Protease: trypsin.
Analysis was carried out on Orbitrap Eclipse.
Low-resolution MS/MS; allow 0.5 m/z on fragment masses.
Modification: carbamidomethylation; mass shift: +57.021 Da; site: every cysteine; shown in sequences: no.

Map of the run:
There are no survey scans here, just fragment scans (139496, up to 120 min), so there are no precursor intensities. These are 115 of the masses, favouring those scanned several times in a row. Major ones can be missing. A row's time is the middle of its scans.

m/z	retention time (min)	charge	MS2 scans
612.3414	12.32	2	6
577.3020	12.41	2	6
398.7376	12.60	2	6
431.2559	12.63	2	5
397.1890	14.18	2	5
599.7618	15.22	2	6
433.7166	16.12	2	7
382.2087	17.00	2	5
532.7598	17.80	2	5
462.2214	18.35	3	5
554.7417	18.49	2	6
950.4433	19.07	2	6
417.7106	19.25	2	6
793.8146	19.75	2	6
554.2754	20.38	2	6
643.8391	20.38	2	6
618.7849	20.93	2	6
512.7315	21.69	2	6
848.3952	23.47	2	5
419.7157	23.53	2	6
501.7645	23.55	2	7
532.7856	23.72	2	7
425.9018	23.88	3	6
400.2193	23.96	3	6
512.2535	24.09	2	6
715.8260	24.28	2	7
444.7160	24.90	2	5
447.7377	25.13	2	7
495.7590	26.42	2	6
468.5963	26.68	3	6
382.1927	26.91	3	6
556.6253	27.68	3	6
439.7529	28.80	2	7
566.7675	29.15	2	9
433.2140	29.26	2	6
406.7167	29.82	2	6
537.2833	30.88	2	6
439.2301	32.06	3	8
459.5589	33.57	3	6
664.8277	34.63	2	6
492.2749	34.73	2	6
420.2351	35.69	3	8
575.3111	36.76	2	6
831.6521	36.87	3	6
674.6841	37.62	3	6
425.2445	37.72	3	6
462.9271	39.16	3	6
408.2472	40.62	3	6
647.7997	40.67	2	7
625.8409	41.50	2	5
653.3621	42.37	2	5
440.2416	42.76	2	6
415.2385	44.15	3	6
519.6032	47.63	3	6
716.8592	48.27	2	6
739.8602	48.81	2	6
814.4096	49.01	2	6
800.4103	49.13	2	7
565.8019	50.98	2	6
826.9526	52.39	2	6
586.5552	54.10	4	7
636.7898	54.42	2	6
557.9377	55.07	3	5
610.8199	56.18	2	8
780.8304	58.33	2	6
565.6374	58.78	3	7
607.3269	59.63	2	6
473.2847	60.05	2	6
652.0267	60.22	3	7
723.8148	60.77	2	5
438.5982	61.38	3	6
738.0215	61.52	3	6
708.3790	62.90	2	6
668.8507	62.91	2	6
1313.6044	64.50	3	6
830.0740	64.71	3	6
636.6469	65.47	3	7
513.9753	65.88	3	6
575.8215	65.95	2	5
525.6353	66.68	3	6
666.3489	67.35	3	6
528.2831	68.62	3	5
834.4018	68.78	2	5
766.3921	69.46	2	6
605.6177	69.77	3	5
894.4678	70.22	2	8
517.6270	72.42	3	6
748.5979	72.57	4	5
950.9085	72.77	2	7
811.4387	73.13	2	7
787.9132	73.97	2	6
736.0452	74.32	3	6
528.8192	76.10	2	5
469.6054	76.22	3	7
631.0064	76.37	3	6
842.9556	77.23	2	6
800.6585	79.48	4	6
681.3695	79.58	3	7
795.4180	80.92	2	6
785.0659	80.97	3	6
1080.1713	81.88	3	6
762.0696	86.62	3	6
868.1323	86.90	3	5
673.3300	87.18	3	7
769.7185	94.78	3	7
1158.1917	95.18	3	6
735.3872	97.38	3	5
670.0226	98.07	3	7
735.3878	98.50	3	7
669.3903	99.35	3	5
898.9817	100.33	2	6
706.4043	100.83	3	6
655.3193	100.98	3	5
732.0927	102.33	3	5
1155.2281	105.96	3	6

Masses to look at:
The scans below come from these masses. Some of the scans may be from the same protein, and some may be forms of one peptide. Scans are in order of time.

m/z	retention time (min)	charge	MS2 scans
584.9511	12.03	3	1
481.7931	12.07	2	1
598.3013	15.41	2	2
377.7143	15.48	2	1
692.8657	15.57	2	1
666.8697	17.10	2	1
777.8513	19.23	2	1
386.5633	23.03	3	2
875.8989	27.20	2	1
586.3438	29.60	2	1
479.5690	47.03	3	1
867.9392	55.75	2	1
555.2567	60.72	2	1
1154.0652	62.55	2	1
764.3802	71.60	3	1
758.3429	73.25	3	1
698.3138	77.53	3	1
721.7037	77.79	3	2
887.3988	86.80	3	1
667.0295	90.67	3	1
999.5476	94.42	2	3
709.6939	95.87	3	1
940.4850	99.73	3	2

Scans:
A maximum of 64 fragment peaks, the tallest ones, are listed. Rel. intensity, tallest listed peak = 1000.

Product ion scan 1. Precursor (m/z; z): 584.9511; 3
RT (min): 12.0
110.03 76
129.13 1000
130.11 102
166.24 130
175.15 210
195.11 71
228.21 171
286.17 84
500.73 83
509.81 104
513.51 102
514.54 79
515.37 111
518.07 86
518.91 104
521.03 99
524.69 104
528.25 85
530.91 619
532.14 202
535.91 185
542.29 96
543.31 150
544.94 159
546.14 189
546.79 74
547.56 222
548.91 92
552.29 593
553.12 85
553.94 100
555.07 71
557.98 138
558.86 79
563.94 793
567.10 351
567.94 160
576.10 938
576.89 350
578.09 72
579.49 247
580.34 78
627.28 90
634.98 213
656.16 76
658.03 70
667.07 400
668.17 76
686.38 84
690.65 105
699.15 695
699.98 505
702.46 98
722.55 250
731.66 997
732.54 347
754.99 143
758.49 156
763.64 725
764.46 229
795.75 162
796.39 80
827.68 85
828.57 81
Proposed peptides:
1. VKESM[Oxidation]QM[Oxidation]QVEAERR (firm, 99%)
Ions assigned:
y2++	166.24
y1	175.15
b2	228.21
y8++	518.07
b9++	547.56
y13+++	552.29
y11++	699.15
y12++	763.64
y13++	827.68

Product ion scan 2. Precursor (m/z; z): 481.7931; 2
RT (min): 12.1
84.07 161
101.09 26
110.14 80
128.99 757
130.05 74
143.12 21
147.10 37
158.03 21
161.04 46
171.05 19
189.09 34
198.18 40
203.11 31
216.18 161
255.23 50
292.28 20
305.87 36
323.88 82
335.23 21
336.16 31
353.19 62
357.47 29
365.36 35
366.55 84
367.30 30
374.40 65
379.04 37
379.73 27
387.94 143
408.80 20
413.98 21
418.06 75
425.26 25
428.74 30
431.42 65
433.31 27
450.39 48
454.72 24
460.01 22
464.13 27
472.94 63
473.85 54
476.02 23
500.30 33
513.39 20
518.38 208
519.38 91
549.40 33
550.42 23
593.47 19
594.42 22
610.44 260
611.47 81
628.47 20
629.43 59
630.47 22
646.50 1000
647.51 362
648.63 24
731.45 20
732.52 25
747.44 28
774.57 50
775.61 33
Proposed peptides:
1. TSKPVFRK (firm, 99%)
Ions assigned:
y1-H2O	128.99
y1	147.10
b2-H2O	171.05
b2	189.09
y5++	323.88
y6++	387.94
y3-NH3	433.31
y3	450.39
b5	513.39
y4	549.40
y5-NH3	629.43
y5-NH3 isotope	630.47
y5	646.50
y5 isotope	647.51
y6	774.57

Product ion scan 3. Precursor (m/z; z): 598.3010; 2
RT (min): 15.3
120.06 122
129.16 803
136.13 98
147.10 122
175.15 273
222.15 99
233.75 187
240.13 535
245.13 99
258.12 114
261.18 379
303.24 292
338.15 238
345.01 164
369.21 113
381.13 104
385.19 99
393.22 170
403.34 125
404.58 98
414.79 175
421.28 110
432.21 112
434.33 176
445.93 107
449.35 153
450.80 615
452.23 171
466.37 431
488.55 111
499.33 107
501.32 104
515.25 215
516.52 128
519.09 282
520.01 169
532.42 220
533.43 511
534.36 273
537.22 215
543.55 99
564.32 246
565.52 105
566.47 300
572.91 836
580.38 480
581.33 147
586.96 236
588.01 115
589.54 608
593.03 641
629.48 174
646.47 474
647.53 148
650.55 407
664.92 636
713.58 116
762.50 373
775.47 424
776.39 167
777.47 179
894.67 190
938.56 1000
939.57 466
Proposed peptides:
1. EKYEITEQR (firm, 98%)
Ions assigned:
imm. Y	136.13
y1	175.15
b2-H2O	240.13
y2	303.24
a3	393.22
b3-H2O	403.34
b3	421.28
y3	432.21
y4	533.43
prec-H2O++	589.54
y5	646.47
y5 isotope	647.53
y6	775.47
y6 isotope	776.39
y7	938.56
y7 isotope	939.57

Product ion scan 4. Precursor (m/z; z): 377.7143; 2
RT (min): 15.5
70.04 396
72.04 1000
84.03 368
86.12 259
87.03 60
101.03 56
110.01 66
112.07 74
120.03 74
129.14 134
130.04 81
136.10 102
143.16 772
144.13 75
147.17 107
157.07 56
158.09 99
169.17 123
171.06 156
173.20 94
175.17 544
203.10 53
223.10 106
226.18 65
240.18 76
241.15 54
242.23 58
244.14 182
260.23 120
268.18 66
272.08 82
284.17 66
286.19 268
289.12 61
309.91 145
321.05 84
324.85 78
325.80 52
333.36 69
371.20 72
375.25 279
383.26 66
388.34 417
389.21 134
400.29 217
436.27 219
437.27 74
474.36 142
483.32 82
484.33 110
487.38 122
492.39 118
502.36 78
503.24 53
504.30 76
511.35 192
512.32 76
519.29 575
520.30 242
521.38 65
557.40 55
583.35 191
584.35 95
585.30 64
Proposed peptides:
1. APVSQPR (tentative, 50%)
2. none of these (tentative, 50%)
Ions assigned:
imm. P	70.04
imm. V	72.04
y1-H2O	157.07
y1-NH3	158.09
b2	169.17
y1	175.17
a3	240.18
y4++	244.14
b3	268.18
y2	272.08
y3-NH3	383.26
y3	400.29
b5	483.32
y4	487.38

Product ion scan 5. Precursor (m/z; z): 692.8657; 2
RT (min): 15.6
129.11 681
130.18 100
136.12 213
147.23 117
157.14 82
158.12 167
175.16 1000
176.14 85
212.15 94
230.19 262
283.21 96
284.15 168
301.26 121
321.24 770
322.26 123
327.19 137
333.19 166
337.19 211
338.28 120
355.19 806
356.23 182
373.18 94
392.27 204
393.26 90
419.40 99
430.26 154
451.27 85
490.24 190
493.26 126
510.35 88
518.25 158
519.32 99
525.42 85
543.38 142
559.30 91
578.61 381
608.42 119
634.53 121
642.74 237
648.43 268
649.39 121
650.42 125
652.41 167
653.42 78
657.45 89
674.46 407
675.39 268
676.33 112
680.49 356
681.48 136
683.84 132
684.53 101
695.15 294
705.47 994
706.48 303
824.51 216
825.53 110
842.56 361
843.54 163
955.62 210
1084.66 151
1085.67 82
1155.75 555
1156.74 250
Proposed peptides:
1. TKAEIHPFQGEK (firm, 99%)
Ions assigned:
y1-H2O	129.11
y1	147.23
b2-H2O	212.15
b2	230.19
b3-H2O	283.21
b3	301.26
y3	333.19
b4	430.26
b5-H2O	525.42
b5	543.38
y10++	578.61
y5	608.42
y11++	642.74
b6	680.49
b6 isotope	681.48
prec-H2O++	683.84
y6	705.47
y6 isotope	706.48
y7-H2O	824.51
y7	842.56
y7 isotope	843.54
y8	955.62
y9	1084.66
y9 isotope	1085.67
y10	1155.75
y10 isotope	1156.74

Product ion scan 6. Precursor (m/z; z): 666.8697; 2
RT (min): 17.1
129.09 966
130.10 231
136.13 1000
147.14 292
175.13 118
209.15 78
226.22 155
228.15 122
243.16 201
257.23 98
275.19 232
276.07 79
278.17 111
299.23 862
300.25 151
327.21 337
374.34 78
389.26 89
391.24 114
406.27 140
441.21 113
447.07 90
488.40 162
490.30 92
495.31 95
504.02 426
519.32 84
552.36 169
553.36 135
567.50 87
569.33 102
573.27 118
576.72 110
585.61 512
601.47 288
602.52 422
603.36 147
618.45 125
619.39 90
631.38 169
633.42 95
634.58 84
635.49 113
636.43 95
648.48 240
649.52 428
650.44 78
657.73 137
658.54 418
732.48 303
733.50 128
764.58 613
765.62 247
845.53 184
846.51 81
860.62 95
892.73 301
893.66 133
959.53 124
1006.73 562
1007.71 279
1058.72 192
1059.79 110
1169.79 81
Proposed peptides:
1. YYNKYINVKK (firm, 99%)
Ions assigned:
y1	147.14
y2-H2O	257.23
y2	275.19
a2	299.23
b2	327.21
y3	374.34
b3	441.21
y7++	447.07
y4	488.40
y8++	504.02
b4-NH3	552.36
b4	569.33
y9++	585.61
y5	601.47
b5	732.48
b5 isotope	733.50
y6	764.58
y6 isotope	765.62
b6	845.53
b6 isotope	846.51
y7	892.73
y7 isotope	893.66
b7	959.53
y8	1006.73
y8 isotope	1007.71
b8	1058.72
b8 isotope	1059.79
y9	1169.79

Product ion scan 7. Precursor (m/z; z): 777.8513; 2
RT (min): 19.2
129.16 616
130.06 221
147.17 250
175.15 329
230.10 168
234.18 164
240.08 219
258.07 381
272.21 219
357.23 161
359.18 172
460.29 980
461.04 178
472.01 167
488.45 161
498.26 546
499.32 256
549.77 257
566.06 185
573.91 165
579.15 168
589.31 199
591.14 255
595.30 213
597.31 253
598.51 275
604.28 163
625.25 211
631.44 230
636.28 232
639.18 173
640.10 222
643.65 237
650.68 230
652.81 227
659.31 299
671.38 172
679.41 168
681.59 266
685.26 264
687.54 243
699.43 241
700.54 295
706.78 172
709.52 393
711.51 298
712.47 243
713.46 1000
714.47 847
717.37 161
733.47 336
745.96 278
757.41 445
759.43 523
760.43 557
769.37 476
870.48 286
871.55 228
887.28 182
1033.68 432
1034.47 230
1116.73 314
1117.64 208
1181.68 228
Proposed peptides:
1. SSTVM[Oxidation]YICHPESK (firm, 99%)
Ions assigned:
y1-H2O	129.16
y1 or a2	147.17
b2	175.15
y2	234.18
b3-H2O	258.07
b4-H2O	357.23
y4	460.29
y5	597.31
b6	685.26
y6	757.41
y7	870.48
y8	1033.68

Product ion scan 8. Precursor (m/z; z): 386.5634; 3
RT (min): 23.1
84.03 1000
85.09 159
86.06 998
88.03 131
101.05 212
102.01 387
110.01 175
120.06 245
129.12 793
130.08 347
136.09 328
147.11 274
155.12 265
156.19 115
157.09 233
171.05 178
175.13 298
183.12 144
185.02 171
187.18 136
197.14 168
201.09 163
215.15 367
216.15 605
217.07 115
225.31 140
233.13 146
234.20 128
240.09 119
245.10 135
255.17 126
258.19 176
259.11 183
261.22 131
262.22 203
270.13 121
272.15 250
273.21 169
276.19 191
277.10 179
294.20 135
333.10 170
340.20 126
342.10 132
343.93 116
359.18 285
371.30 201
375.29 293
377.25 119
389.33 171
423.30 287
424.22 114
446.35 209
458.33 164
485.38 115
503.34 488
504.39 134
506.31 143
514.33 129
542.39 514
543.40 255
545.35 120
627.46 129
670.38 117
Proposed peptides:
1. RIQSGLGALSR (good, 95%)
Ions assigned:
imm. L/I	86.06
a1	129.12
b2++	136.09
y1	175.13
y2	262.22
y3	375.29
y4	446.35
b4	485.38
y5	503.34
y5 isotope	504.39
b5	542.39

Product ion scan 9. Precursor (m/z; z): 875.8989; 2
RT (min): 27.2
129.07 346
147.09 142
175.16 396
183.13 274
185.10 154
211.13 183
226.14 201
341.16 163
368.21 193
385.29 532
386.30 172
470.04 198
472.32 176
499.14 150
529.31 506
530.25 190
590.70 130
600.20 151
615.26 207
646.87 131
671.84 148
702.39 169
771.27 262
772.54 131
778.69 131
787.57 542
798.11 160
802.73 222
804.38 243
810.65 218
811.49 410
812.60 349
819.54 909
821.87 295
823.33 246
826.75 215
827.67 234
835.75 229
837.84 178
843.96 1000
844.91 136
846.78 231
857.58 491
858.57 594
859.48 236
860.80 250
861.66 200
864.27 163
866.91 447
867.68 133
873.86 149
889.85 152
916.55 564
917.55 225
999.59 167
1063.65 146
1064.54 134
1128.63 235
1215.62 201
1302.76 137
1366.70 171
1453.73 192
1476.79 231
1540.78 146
Proposed peptides:
1. LPSSSSEM[Oxidation]GSQDGSPLR (firm, 99%)
Ions assigned:
y1	175.16
a2	183.13
b2	211.13
y3-NH3 or b4-NH3	368.21
y3 or b4	385.29
b5 or y4	472.32
y5	529.31
y5 isotope	530.25
y7	772.54
y16++	819.54
y8	859.48
prec-H2O++	866.91
y9	916.55
y9 isotope	917.55
y10	1063.65
y13	1366.70
y14	1453.73
y15	1540.78

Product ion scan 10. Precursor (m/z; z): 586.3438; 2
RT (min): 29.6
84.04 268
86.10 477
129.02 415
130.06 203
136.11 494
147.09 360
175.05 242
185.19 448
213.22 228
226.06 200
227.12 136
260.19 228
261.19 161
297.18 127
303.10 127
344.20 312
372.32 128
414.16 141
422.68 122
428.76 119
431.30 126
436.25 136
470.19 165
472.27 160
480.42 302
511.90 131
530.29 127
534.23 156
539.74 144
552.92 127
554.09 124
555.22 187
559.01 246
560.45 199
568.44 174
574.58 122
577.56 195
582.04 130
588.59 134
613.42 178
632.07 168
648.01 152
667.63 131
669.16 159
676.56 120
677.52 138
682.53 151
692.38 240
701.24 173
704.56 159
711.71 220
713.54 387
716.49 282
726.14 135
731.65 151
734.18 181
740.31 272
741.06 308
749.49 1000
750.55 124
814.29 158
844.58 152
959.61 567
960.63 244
Proposed peptides:
1. IVARGDGASVVK (fair, 80%)
2. none of these (speculative, 20%)
Ions assigned:
y1-H2O	129.02
y1	147.09
a2	185.19
b2	213.22
y10++ or b5-NH3	480.42
y6	560.45
prec-H2O++	577.56
b8	740.31
y10	959.61
y10 isotope	960.63

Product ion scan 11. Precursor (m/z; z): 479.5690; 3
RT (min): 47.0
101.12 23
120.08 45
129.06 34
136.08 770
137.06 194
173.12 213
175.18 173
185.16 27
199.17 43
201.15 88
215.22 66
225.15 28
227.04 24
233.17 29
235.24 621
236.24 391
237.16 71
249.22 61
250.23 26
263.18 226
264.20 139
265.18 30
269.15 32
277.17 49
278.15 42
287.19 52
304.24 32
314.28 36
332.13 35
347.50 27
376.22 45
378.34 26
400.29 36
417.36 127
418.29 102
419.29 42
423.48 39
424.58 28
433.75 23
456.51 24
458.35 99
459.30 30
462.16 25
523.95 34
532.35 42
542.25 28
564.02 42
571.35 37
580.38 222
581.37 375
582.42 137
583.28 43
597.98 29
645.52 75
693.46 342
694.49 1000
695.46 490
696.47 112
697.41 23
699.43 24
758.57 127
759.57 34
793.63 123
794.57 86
Proposed peptides: unknown

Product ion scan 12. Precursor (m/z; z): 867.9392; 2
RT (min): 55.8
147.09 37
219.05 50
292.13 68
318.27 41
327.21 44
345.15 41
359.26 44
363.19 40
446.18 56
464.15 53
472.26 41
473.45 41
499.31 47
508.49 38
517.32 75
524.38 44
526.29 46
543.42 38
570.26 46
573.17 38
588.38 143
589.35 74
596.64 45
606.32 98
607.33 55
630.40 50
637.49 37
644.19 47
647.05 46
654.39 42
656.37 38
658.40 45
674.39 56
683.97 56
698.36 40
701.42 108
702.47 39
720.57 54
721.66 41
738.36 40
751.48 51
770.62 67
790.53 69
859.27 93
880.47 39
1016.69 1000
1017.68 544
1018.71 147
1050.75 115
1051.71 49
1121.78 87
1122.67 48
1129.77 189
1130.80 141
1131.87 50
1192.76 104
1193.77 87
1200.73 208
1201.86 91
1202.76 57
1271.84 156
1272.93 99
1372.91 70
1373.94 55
Proposed peptides:
1. GSM[Oxidation]ATAALPESGSSLALR (firm, 99%)
Ions assigned:
b3	292.13
b4-H2O	345.15
y3	359.26
b4	363.19
b5-H2O	446.18
b5	464.15
b6-H2O	517.32
b7-H2O	588.38
b7	606.32
b8-H2O	701.42
y8	790.53
prec-H2O++	859.27
y10	1016.69
y10 isotope	1017.68
y11	1129.77
y11 isotope	1130.80
y12	1200.73
y12 isotope	1201.86
y13	1271.84
y13 isotope	1272.93
y14	1372.91
y14 isotope	1373.94

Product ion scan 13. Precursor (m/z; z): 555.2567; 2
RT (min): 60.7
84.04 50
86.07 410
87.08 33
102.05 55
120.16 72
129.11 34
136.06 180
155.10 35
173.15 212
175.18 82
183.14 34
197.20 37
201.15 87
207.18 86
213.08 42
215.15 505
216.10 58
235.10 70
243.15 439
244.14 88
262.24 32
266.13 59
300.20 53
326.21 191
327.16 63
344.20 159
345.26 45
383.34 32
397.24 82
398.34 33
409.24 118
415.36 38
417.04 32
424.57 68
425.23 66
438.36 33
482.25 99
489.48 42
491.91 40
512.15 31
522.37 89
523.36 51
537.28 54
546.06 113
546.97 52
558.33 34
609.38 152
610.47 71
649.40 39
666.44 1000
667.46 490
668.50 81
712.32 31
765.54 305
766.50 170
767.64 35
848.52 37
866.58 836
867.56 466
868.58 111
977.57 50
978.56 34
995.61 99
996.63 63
Proposed peptides: unknown

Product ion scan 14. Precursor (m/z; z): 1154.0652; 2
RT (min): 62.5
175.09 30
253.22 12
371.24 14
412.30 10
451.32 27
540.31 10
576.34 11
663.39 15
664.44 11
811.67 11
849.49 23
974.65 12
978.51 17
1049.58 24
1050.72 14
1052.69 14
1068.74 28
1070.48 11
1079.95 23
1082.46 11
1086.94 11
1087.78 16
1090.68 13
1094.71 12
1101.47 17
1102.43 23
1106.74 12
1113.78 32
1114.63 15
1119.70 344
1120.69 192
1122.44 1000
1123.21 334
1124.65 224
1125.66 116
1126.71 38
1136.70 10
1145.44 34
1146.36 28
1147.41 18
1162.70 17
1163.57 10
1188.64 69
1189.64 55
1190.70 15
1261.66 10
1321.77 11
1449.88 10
Proposed peptides:
1. IREGM[Oxidation]AALQSDPWQQELYR (good, 90%)
Ions assigned:
y1	175.09
y3	451.32
y8-NH3	1102.43
y8	1119.70
y8 isotope	1120.69
b11	1188.64
b11 isotope	1189.64

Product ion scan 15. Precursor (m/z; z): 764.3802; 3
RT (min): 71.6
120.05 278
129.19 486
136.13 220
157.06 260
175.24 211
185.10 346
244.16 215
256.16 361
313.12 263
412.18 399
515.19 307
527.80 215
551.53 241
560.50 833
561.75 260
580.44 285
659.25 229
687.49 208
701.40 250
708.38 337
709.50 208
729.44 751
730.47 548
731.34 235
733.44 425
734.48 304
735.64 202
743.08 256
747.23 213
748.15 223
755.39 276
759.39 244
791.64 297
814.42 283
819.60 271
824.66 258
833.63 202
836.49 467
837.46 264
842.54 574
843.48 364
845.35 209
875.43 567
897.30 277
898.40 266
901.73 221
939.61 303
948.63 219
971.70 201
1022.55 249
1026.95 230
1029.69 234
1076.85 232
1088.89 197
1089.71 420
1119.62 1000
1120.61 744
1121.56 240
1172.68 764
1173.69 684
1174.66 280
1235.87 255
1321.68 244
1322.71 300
Against scan 14, the neutral mass is about 16.00 Da lighter. The peaks in common include scan 14's y1 and y8. Moved by the same mass: that scan's b11 to 1172.68.
Proposed peptides:
1. IREGMAALQSDPWQQELYR (firm, 99%)
Ions assigned:
imm. Y	136.13
y1	175.24
y8++	560.50
y4	580.44
a7	701.40
y5	708.38
b7	729.44
y6	836.49
y6 isotope	837.46
b8	842.54
b8 isotope	843.48
y7	1022.55
y18++	1089.71
y8	1119.62
y8 isotope	1120.61
b11	1172.68
b11 isotope	1173.69
y10	1321.68

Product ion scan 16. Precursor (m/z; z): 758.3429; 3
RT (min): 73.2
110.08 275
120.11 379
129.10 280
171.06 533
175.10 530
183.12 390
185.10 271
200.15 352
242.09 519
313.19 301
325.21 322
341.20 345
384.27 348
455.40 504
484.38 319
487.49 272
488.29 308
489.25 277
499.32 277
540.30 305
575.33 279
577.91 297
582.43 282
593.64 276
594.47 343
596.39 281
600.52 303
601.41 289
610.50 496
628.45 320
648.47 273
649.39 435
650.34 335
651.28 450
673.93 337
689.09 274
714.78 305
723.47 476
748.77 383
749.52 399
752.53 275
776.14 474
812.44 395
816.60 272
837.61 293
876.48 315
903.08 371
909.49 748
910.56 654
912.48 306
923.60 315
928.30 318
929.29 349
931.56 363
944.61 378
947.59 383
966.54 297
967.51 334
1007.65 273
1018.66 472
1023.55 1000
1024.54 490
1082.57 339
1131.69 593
Proposed peptides:
1. TSAPSGVFLENM[Oxidation]GGPYCQWR (good, 90%)
Ions assigned:
imm. F	120.11
y1	175.10
b7-H2O	582.43
b7	600.52
y4	649.39
b14-H2O++	673.93
prec-H2O+++	752.53
y5	812.44
y13++	837.61
y6	909.49
y7	966.54
y17++	1007.65
y8	1023.55
y8 isotope	1024.54

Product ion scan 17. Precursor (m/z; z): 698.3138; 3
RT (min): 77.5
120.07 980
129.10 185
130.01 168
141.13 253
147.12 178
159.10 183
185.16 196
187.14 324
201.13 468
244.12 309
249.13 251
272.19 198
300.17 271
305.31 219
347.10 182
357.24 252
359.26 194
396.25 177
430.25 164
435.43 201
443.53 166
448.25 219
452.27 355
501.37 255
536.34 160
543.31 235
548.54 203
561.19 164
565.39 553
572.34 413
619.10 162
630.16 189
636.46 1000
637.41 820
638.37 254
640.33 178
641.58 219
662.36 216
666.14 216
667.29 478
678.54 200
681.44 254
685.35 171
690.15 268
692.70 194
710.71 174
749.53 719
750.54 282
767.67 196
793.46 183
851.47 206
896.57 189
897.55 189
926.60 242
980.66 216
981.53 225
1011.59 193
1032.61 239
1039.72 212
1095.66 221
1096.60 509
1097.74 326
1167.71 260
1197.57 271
Proposed peptides:
1. ADCTITM[Oxidation]ADSDFLALM[Oxidation]TGK (firm, 99%)
Ions assigned:
imm. F	120.07
y1	147.12
a2	159.10
b2	187.14
y3	305.31
b3	347.10
b4-H2O	430.25
b4	448.25
y4	452.27
b5-H2O	543.31
b5	561.19
y5	565.39
y6	636.46
b6	662.36
prec-H2O+++	692.70
y7	749.53
y7 isotope	750.54
y8	896.57
y9 or y18++	1011.59
b11	1197.57

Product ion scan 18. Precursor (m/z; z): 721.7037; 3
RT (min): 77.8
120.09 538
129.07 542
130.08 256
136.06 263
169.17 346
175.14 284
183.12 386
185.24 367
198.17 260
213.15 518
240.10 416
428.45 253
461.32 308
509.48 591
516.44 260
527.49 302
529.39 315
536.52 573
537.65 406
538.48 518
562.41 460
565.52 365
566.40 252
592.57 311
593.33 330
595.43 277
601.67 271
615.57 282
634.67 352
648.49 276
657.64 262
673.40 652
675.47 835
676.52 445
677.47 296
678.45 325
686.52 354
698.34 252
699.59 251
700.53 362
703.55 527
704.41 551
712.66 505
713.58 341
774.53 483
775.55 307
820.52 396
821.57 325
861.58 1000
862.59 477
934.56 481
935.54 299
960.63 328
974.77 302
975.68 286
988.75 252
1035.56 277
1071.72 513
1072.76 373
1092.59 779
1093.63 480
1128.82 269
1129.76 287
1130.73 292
Proposed peptides:
1. REEEEFNTGPLSVLTQSVK (good, 90%)
Ions assigned:
imm. F	120.09
y4	461.32
y10++	536.52
y5	562.41
b10++	595.43
y12++	615.57
b5	673.40
y6	675.47
y6 isotope	676.52
y7	774.53
y7 isotope	775.55
b6	820.52
y8	861.58
y8 isotope	862.59
b7	934.56
b7 isotope	935.54
y9	974.77
b8	1035.56
y10	1071.72
y10 isotope	1072.76
b9	1092.59
b9 isotope	1093.63
y11	1128.82

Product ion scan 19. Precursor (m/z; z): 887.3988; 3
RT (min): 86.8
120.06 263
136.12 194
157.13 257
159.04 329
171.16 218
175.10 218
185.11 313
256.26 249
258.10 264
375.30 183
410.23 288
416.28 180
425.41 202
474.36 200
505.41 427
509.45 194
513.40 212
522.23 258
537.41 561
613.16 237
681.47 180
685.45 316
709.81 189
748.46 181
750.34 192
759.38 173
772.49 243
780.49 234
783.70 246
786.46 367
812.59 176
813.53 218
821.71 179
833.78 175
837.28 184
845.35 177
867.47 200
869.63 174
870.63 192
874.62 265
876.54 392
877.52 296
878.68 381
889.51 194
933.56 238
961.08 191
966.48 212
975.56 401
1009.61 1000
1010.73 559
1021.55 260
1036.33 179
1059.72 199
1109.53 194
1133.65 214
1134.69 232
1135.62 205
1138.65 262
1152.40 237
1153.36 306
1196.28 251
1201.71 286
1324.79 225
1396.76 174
Proposed peptides:
1. SEQEEYEAEGIAWEPVQYFNNK (firm, 99%)
Ions assigned:
imm. F	120.06
imm. Y	136.12
imm. W	159.04
y3	375.30
b4	474.36
y8++ or y4-NH3	505.41
y4	522.23
y5	685.45
y13++	783.70
y6	813.53
b8	966.48
y8	1009.61
y8 isotope	1010.73
b19-H2O++ or b10-H2O	1134.69
y9	1138.65
b10	1152.40
y10	1324.79

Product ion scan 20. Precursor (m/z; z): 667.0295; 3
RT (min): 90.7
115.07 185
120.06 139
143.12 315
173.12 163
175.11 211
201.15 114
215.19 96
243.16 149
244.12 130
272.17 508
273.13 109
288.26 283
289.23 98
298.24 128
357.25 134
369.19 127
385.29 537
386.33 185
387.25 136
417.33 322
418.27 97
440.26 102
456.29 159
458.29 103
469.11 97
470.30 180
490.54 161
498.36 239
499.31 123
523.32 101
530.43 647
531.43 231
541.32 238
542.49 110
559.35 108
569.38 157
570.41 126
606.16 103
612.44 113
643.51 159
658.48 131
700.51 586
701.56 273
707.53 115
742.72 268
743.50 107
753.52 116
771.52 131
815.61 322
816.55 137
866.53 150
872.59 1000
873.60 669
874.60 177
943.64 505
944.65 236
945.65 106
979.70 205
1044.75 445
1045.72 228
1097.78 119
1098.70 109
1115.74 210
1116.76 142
Proposed peptides:
1. AAELIAN[Deamidated]SLATAGDGLIELR (good, 90%)
Ions assigned:
a2	115.07
b2	143.12
y1	175.11
b3	272.17
y2	288.26
a4	357.25
b4	385.29
b4 isotope	386.33
y3	417.33
y3 isotope	418.27
b5	498.36
y4	530.43
y4 isotope	531.43
b6	569.38
y5	643.51
y13++	658.48
y6	700.51
y6 isotope	701.56
b8-H2O	753.52
b8	771.52
y7	815.61
y7 isotope	816.55
b9-H2O	866.53
y8	872.59
y8 isotope	873.60
y9	943.64
y9 isotope	944.65
y10	1044.75
y10 isotope	1045.72
y11	1115.74
y11 isotope	1116.76

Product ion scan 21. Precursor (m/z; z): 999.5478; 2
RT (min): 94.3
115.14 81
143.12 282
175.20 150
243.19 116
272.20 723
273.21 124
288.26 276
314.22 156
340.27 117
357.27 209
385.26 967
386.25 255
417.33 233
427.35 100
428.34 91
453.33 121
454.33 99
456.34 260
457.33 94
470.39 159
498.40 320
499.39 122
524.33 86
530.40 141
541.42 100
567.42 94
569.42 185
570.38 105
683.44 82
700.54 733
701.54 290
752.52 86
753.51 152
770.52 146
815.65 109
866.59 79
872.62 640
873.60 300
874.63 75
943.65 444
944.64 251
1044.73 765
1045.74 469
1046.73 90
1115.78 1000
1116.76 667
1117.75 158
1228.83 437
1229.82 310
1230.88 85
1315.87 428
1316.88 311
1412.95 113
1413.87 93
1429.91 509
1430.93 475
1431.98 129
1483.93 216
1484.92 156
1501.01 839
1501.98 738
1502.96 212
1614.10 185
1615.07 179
Compared with scan 20, this peptide measures about 0.99 Da lighter. Shared peaks include that scan's y3, y4, y6, y7, y8, y9, y10 and y11.
Proposed peptides:
1. AAELIANSLATAGDGLIELR (firm, 99%)
Ions assigned:
a2	115.14
b2	143.12
y1	175.20
b3	272.20
y2	288.26
a4	357.27
b4	385.26
b4 isotope	386.25
y3	417.33
a5	470.39
b5	498.40
b5 isotope	499.39
y4	530.40
a6	541.42
b6	569.42
b7	683.44
y6	700.54
y6 isotope	701.54
b8-H2O	752.52
b8-NH3	753.51
b8	770.52
y7	815.65
b9-NH3	866.59
y8	872.62
y8 isotope	873.60
y9	943.65
y9 isotope	944.64
y10	1044.73
y10 isotope	1045.74
y11	1115.78
y11 isotope	1116.76
y12	1228.83
y12 isotope	1229.82
y13	1315.87
y13 isotope	1316.88
y14-NH3	1412.95
y14-NH3 isotope	1413.87
y14	1429.91
y14 isotope	1430.93
y15-NH3	1483.93
y15-NH3 isotope	1484.92
y15	1501.01
y15 isotope	1501.98
y16	1614.10
y16 isotope	1615.07

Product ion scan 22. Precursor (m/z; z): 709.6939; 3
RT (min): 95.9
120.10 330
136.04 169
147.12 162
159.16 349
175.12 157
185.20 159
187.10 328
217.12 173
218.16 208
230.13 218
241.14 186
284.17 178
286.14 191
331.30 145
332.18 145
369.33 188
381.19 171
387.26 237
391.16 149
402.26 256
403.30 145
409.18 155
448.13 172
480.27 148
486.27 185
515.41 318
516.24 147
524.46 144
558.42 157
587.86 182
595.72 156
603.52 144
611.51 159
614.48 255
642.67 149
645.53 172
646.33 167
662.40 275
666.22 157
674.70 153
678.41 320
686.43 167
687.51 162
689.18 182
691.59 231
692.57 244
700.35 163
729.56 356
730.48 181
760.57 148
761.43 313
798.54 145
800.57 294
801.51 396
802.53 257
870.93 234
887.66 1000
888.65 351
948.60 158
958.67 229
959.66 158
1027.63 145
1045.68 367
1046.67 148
Proposed peptides:
1. N[Deamidated]AVTQFVSSM[Oxidation]SASADVLALAK (firm, 98%)
Ions assigned:
imm. F	120.10
y1	147.12
a2	159.16
b2	187.10
y2	218.16
b3	286.14
y3	331.30
b4	387.26
y4	402.26
y5	515.41
y5 isotope	516.24
y6	614.48
b6	662.40
y7	729.56
y7 isotope	730.48
b7	761.43
y8	800.57
y17++	870.93
y9	887.66
y9 isotope	888.65
y10	958.67
y10 isotope	959.66
y11	1045.68
y11 isotope	1046.67

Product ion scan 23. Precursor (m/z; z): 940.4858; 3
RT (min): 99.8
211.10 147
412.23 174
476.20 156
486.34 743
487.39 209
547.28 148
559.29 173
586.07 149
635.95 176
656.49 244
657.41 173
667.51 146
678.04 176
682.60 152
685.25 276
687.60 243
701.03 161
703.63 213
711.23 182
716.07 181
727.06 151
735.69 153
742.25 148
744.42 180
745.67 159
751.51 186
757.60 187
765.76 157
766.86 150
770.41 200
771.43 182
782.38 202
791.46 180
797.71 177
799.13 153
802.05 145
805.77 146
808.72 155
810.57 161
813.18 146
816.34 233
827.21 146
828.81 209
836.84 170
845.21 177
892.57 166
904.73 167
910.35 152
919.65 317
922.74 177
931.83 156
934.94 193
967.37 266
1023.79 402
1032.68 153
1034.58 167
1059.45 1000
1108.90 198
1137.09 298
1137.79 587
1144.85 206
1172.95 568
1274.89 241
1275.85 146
Proposed peptides:
1. GDVGM[Oxidation]AGVAIDTVEDTKILFDGIPLEK (firm, 99%)
Ions assigned:
b5	476.20
y4	486.34
y4 isotope	487.39
b6	547.28
y6	656.49
y12++	687.60
y22+++	782.38
prec-H2O+++	934.94
y17++	967.37
y18++	1023.79
y19++	1059.45
y20++	1108.90
y21++	1137.09
y10	1144.85
y22++	1172.95
y24++	1274.89

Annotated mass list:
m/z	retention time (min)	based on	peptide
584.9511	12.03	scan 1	VKESM[Oxidation]QM[Oxidation]QVEAERR
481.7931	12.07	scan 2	TSKPVFRK
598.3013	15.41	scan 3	EKYEITEQR
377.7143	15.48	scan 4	APVSQPR (only a guess)
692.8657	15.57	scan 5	TKAEIHPFQGEK
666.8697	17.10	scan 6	YYNKYINVKK
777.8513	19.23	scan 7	SSTVM[Oxidation]YICHPESK
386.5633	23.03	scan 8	RIQSGLGALSR
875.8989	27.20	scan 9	LPSSSSEM[Oxidation]GSQDGSPLR
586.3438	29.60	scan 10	IVARGDGASVVK (uncertain)
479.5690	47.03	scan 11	not assigned
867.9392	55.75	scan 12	GSM[Oxidation]ATAALPESGSSLALR
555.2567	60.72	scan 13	not assigned
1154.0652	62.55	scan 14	IREGM[Oxidation]AALQSDPWQQELYR
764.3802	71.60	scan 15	IREGMAALQSDPWQQELYR
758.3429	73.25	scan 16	TSAPSGVFLENM[Oxidation]GGPYCQWR
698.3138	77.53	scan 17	ADCTITM[Oxidation]ADSDFLALM[Oxidation]TGK
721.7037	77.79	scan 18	REEEEFNTGPLSVLTQSVK
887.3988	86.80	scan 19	SEQEEYEAEGIAWEPVQYFNNK
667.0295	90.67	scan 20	AAELIAN[Deamidated]SLATAGDGLIELR
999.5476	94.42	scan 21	AAELIANSLATAGDGLIELR
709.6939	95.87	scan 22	N[Deamidated]AVTQFVSSM[Oxidation]SASADVLALAK
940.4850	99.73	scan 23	GDVGM[Oxidation]AGVAIDTVEDTKILFDGIPLEK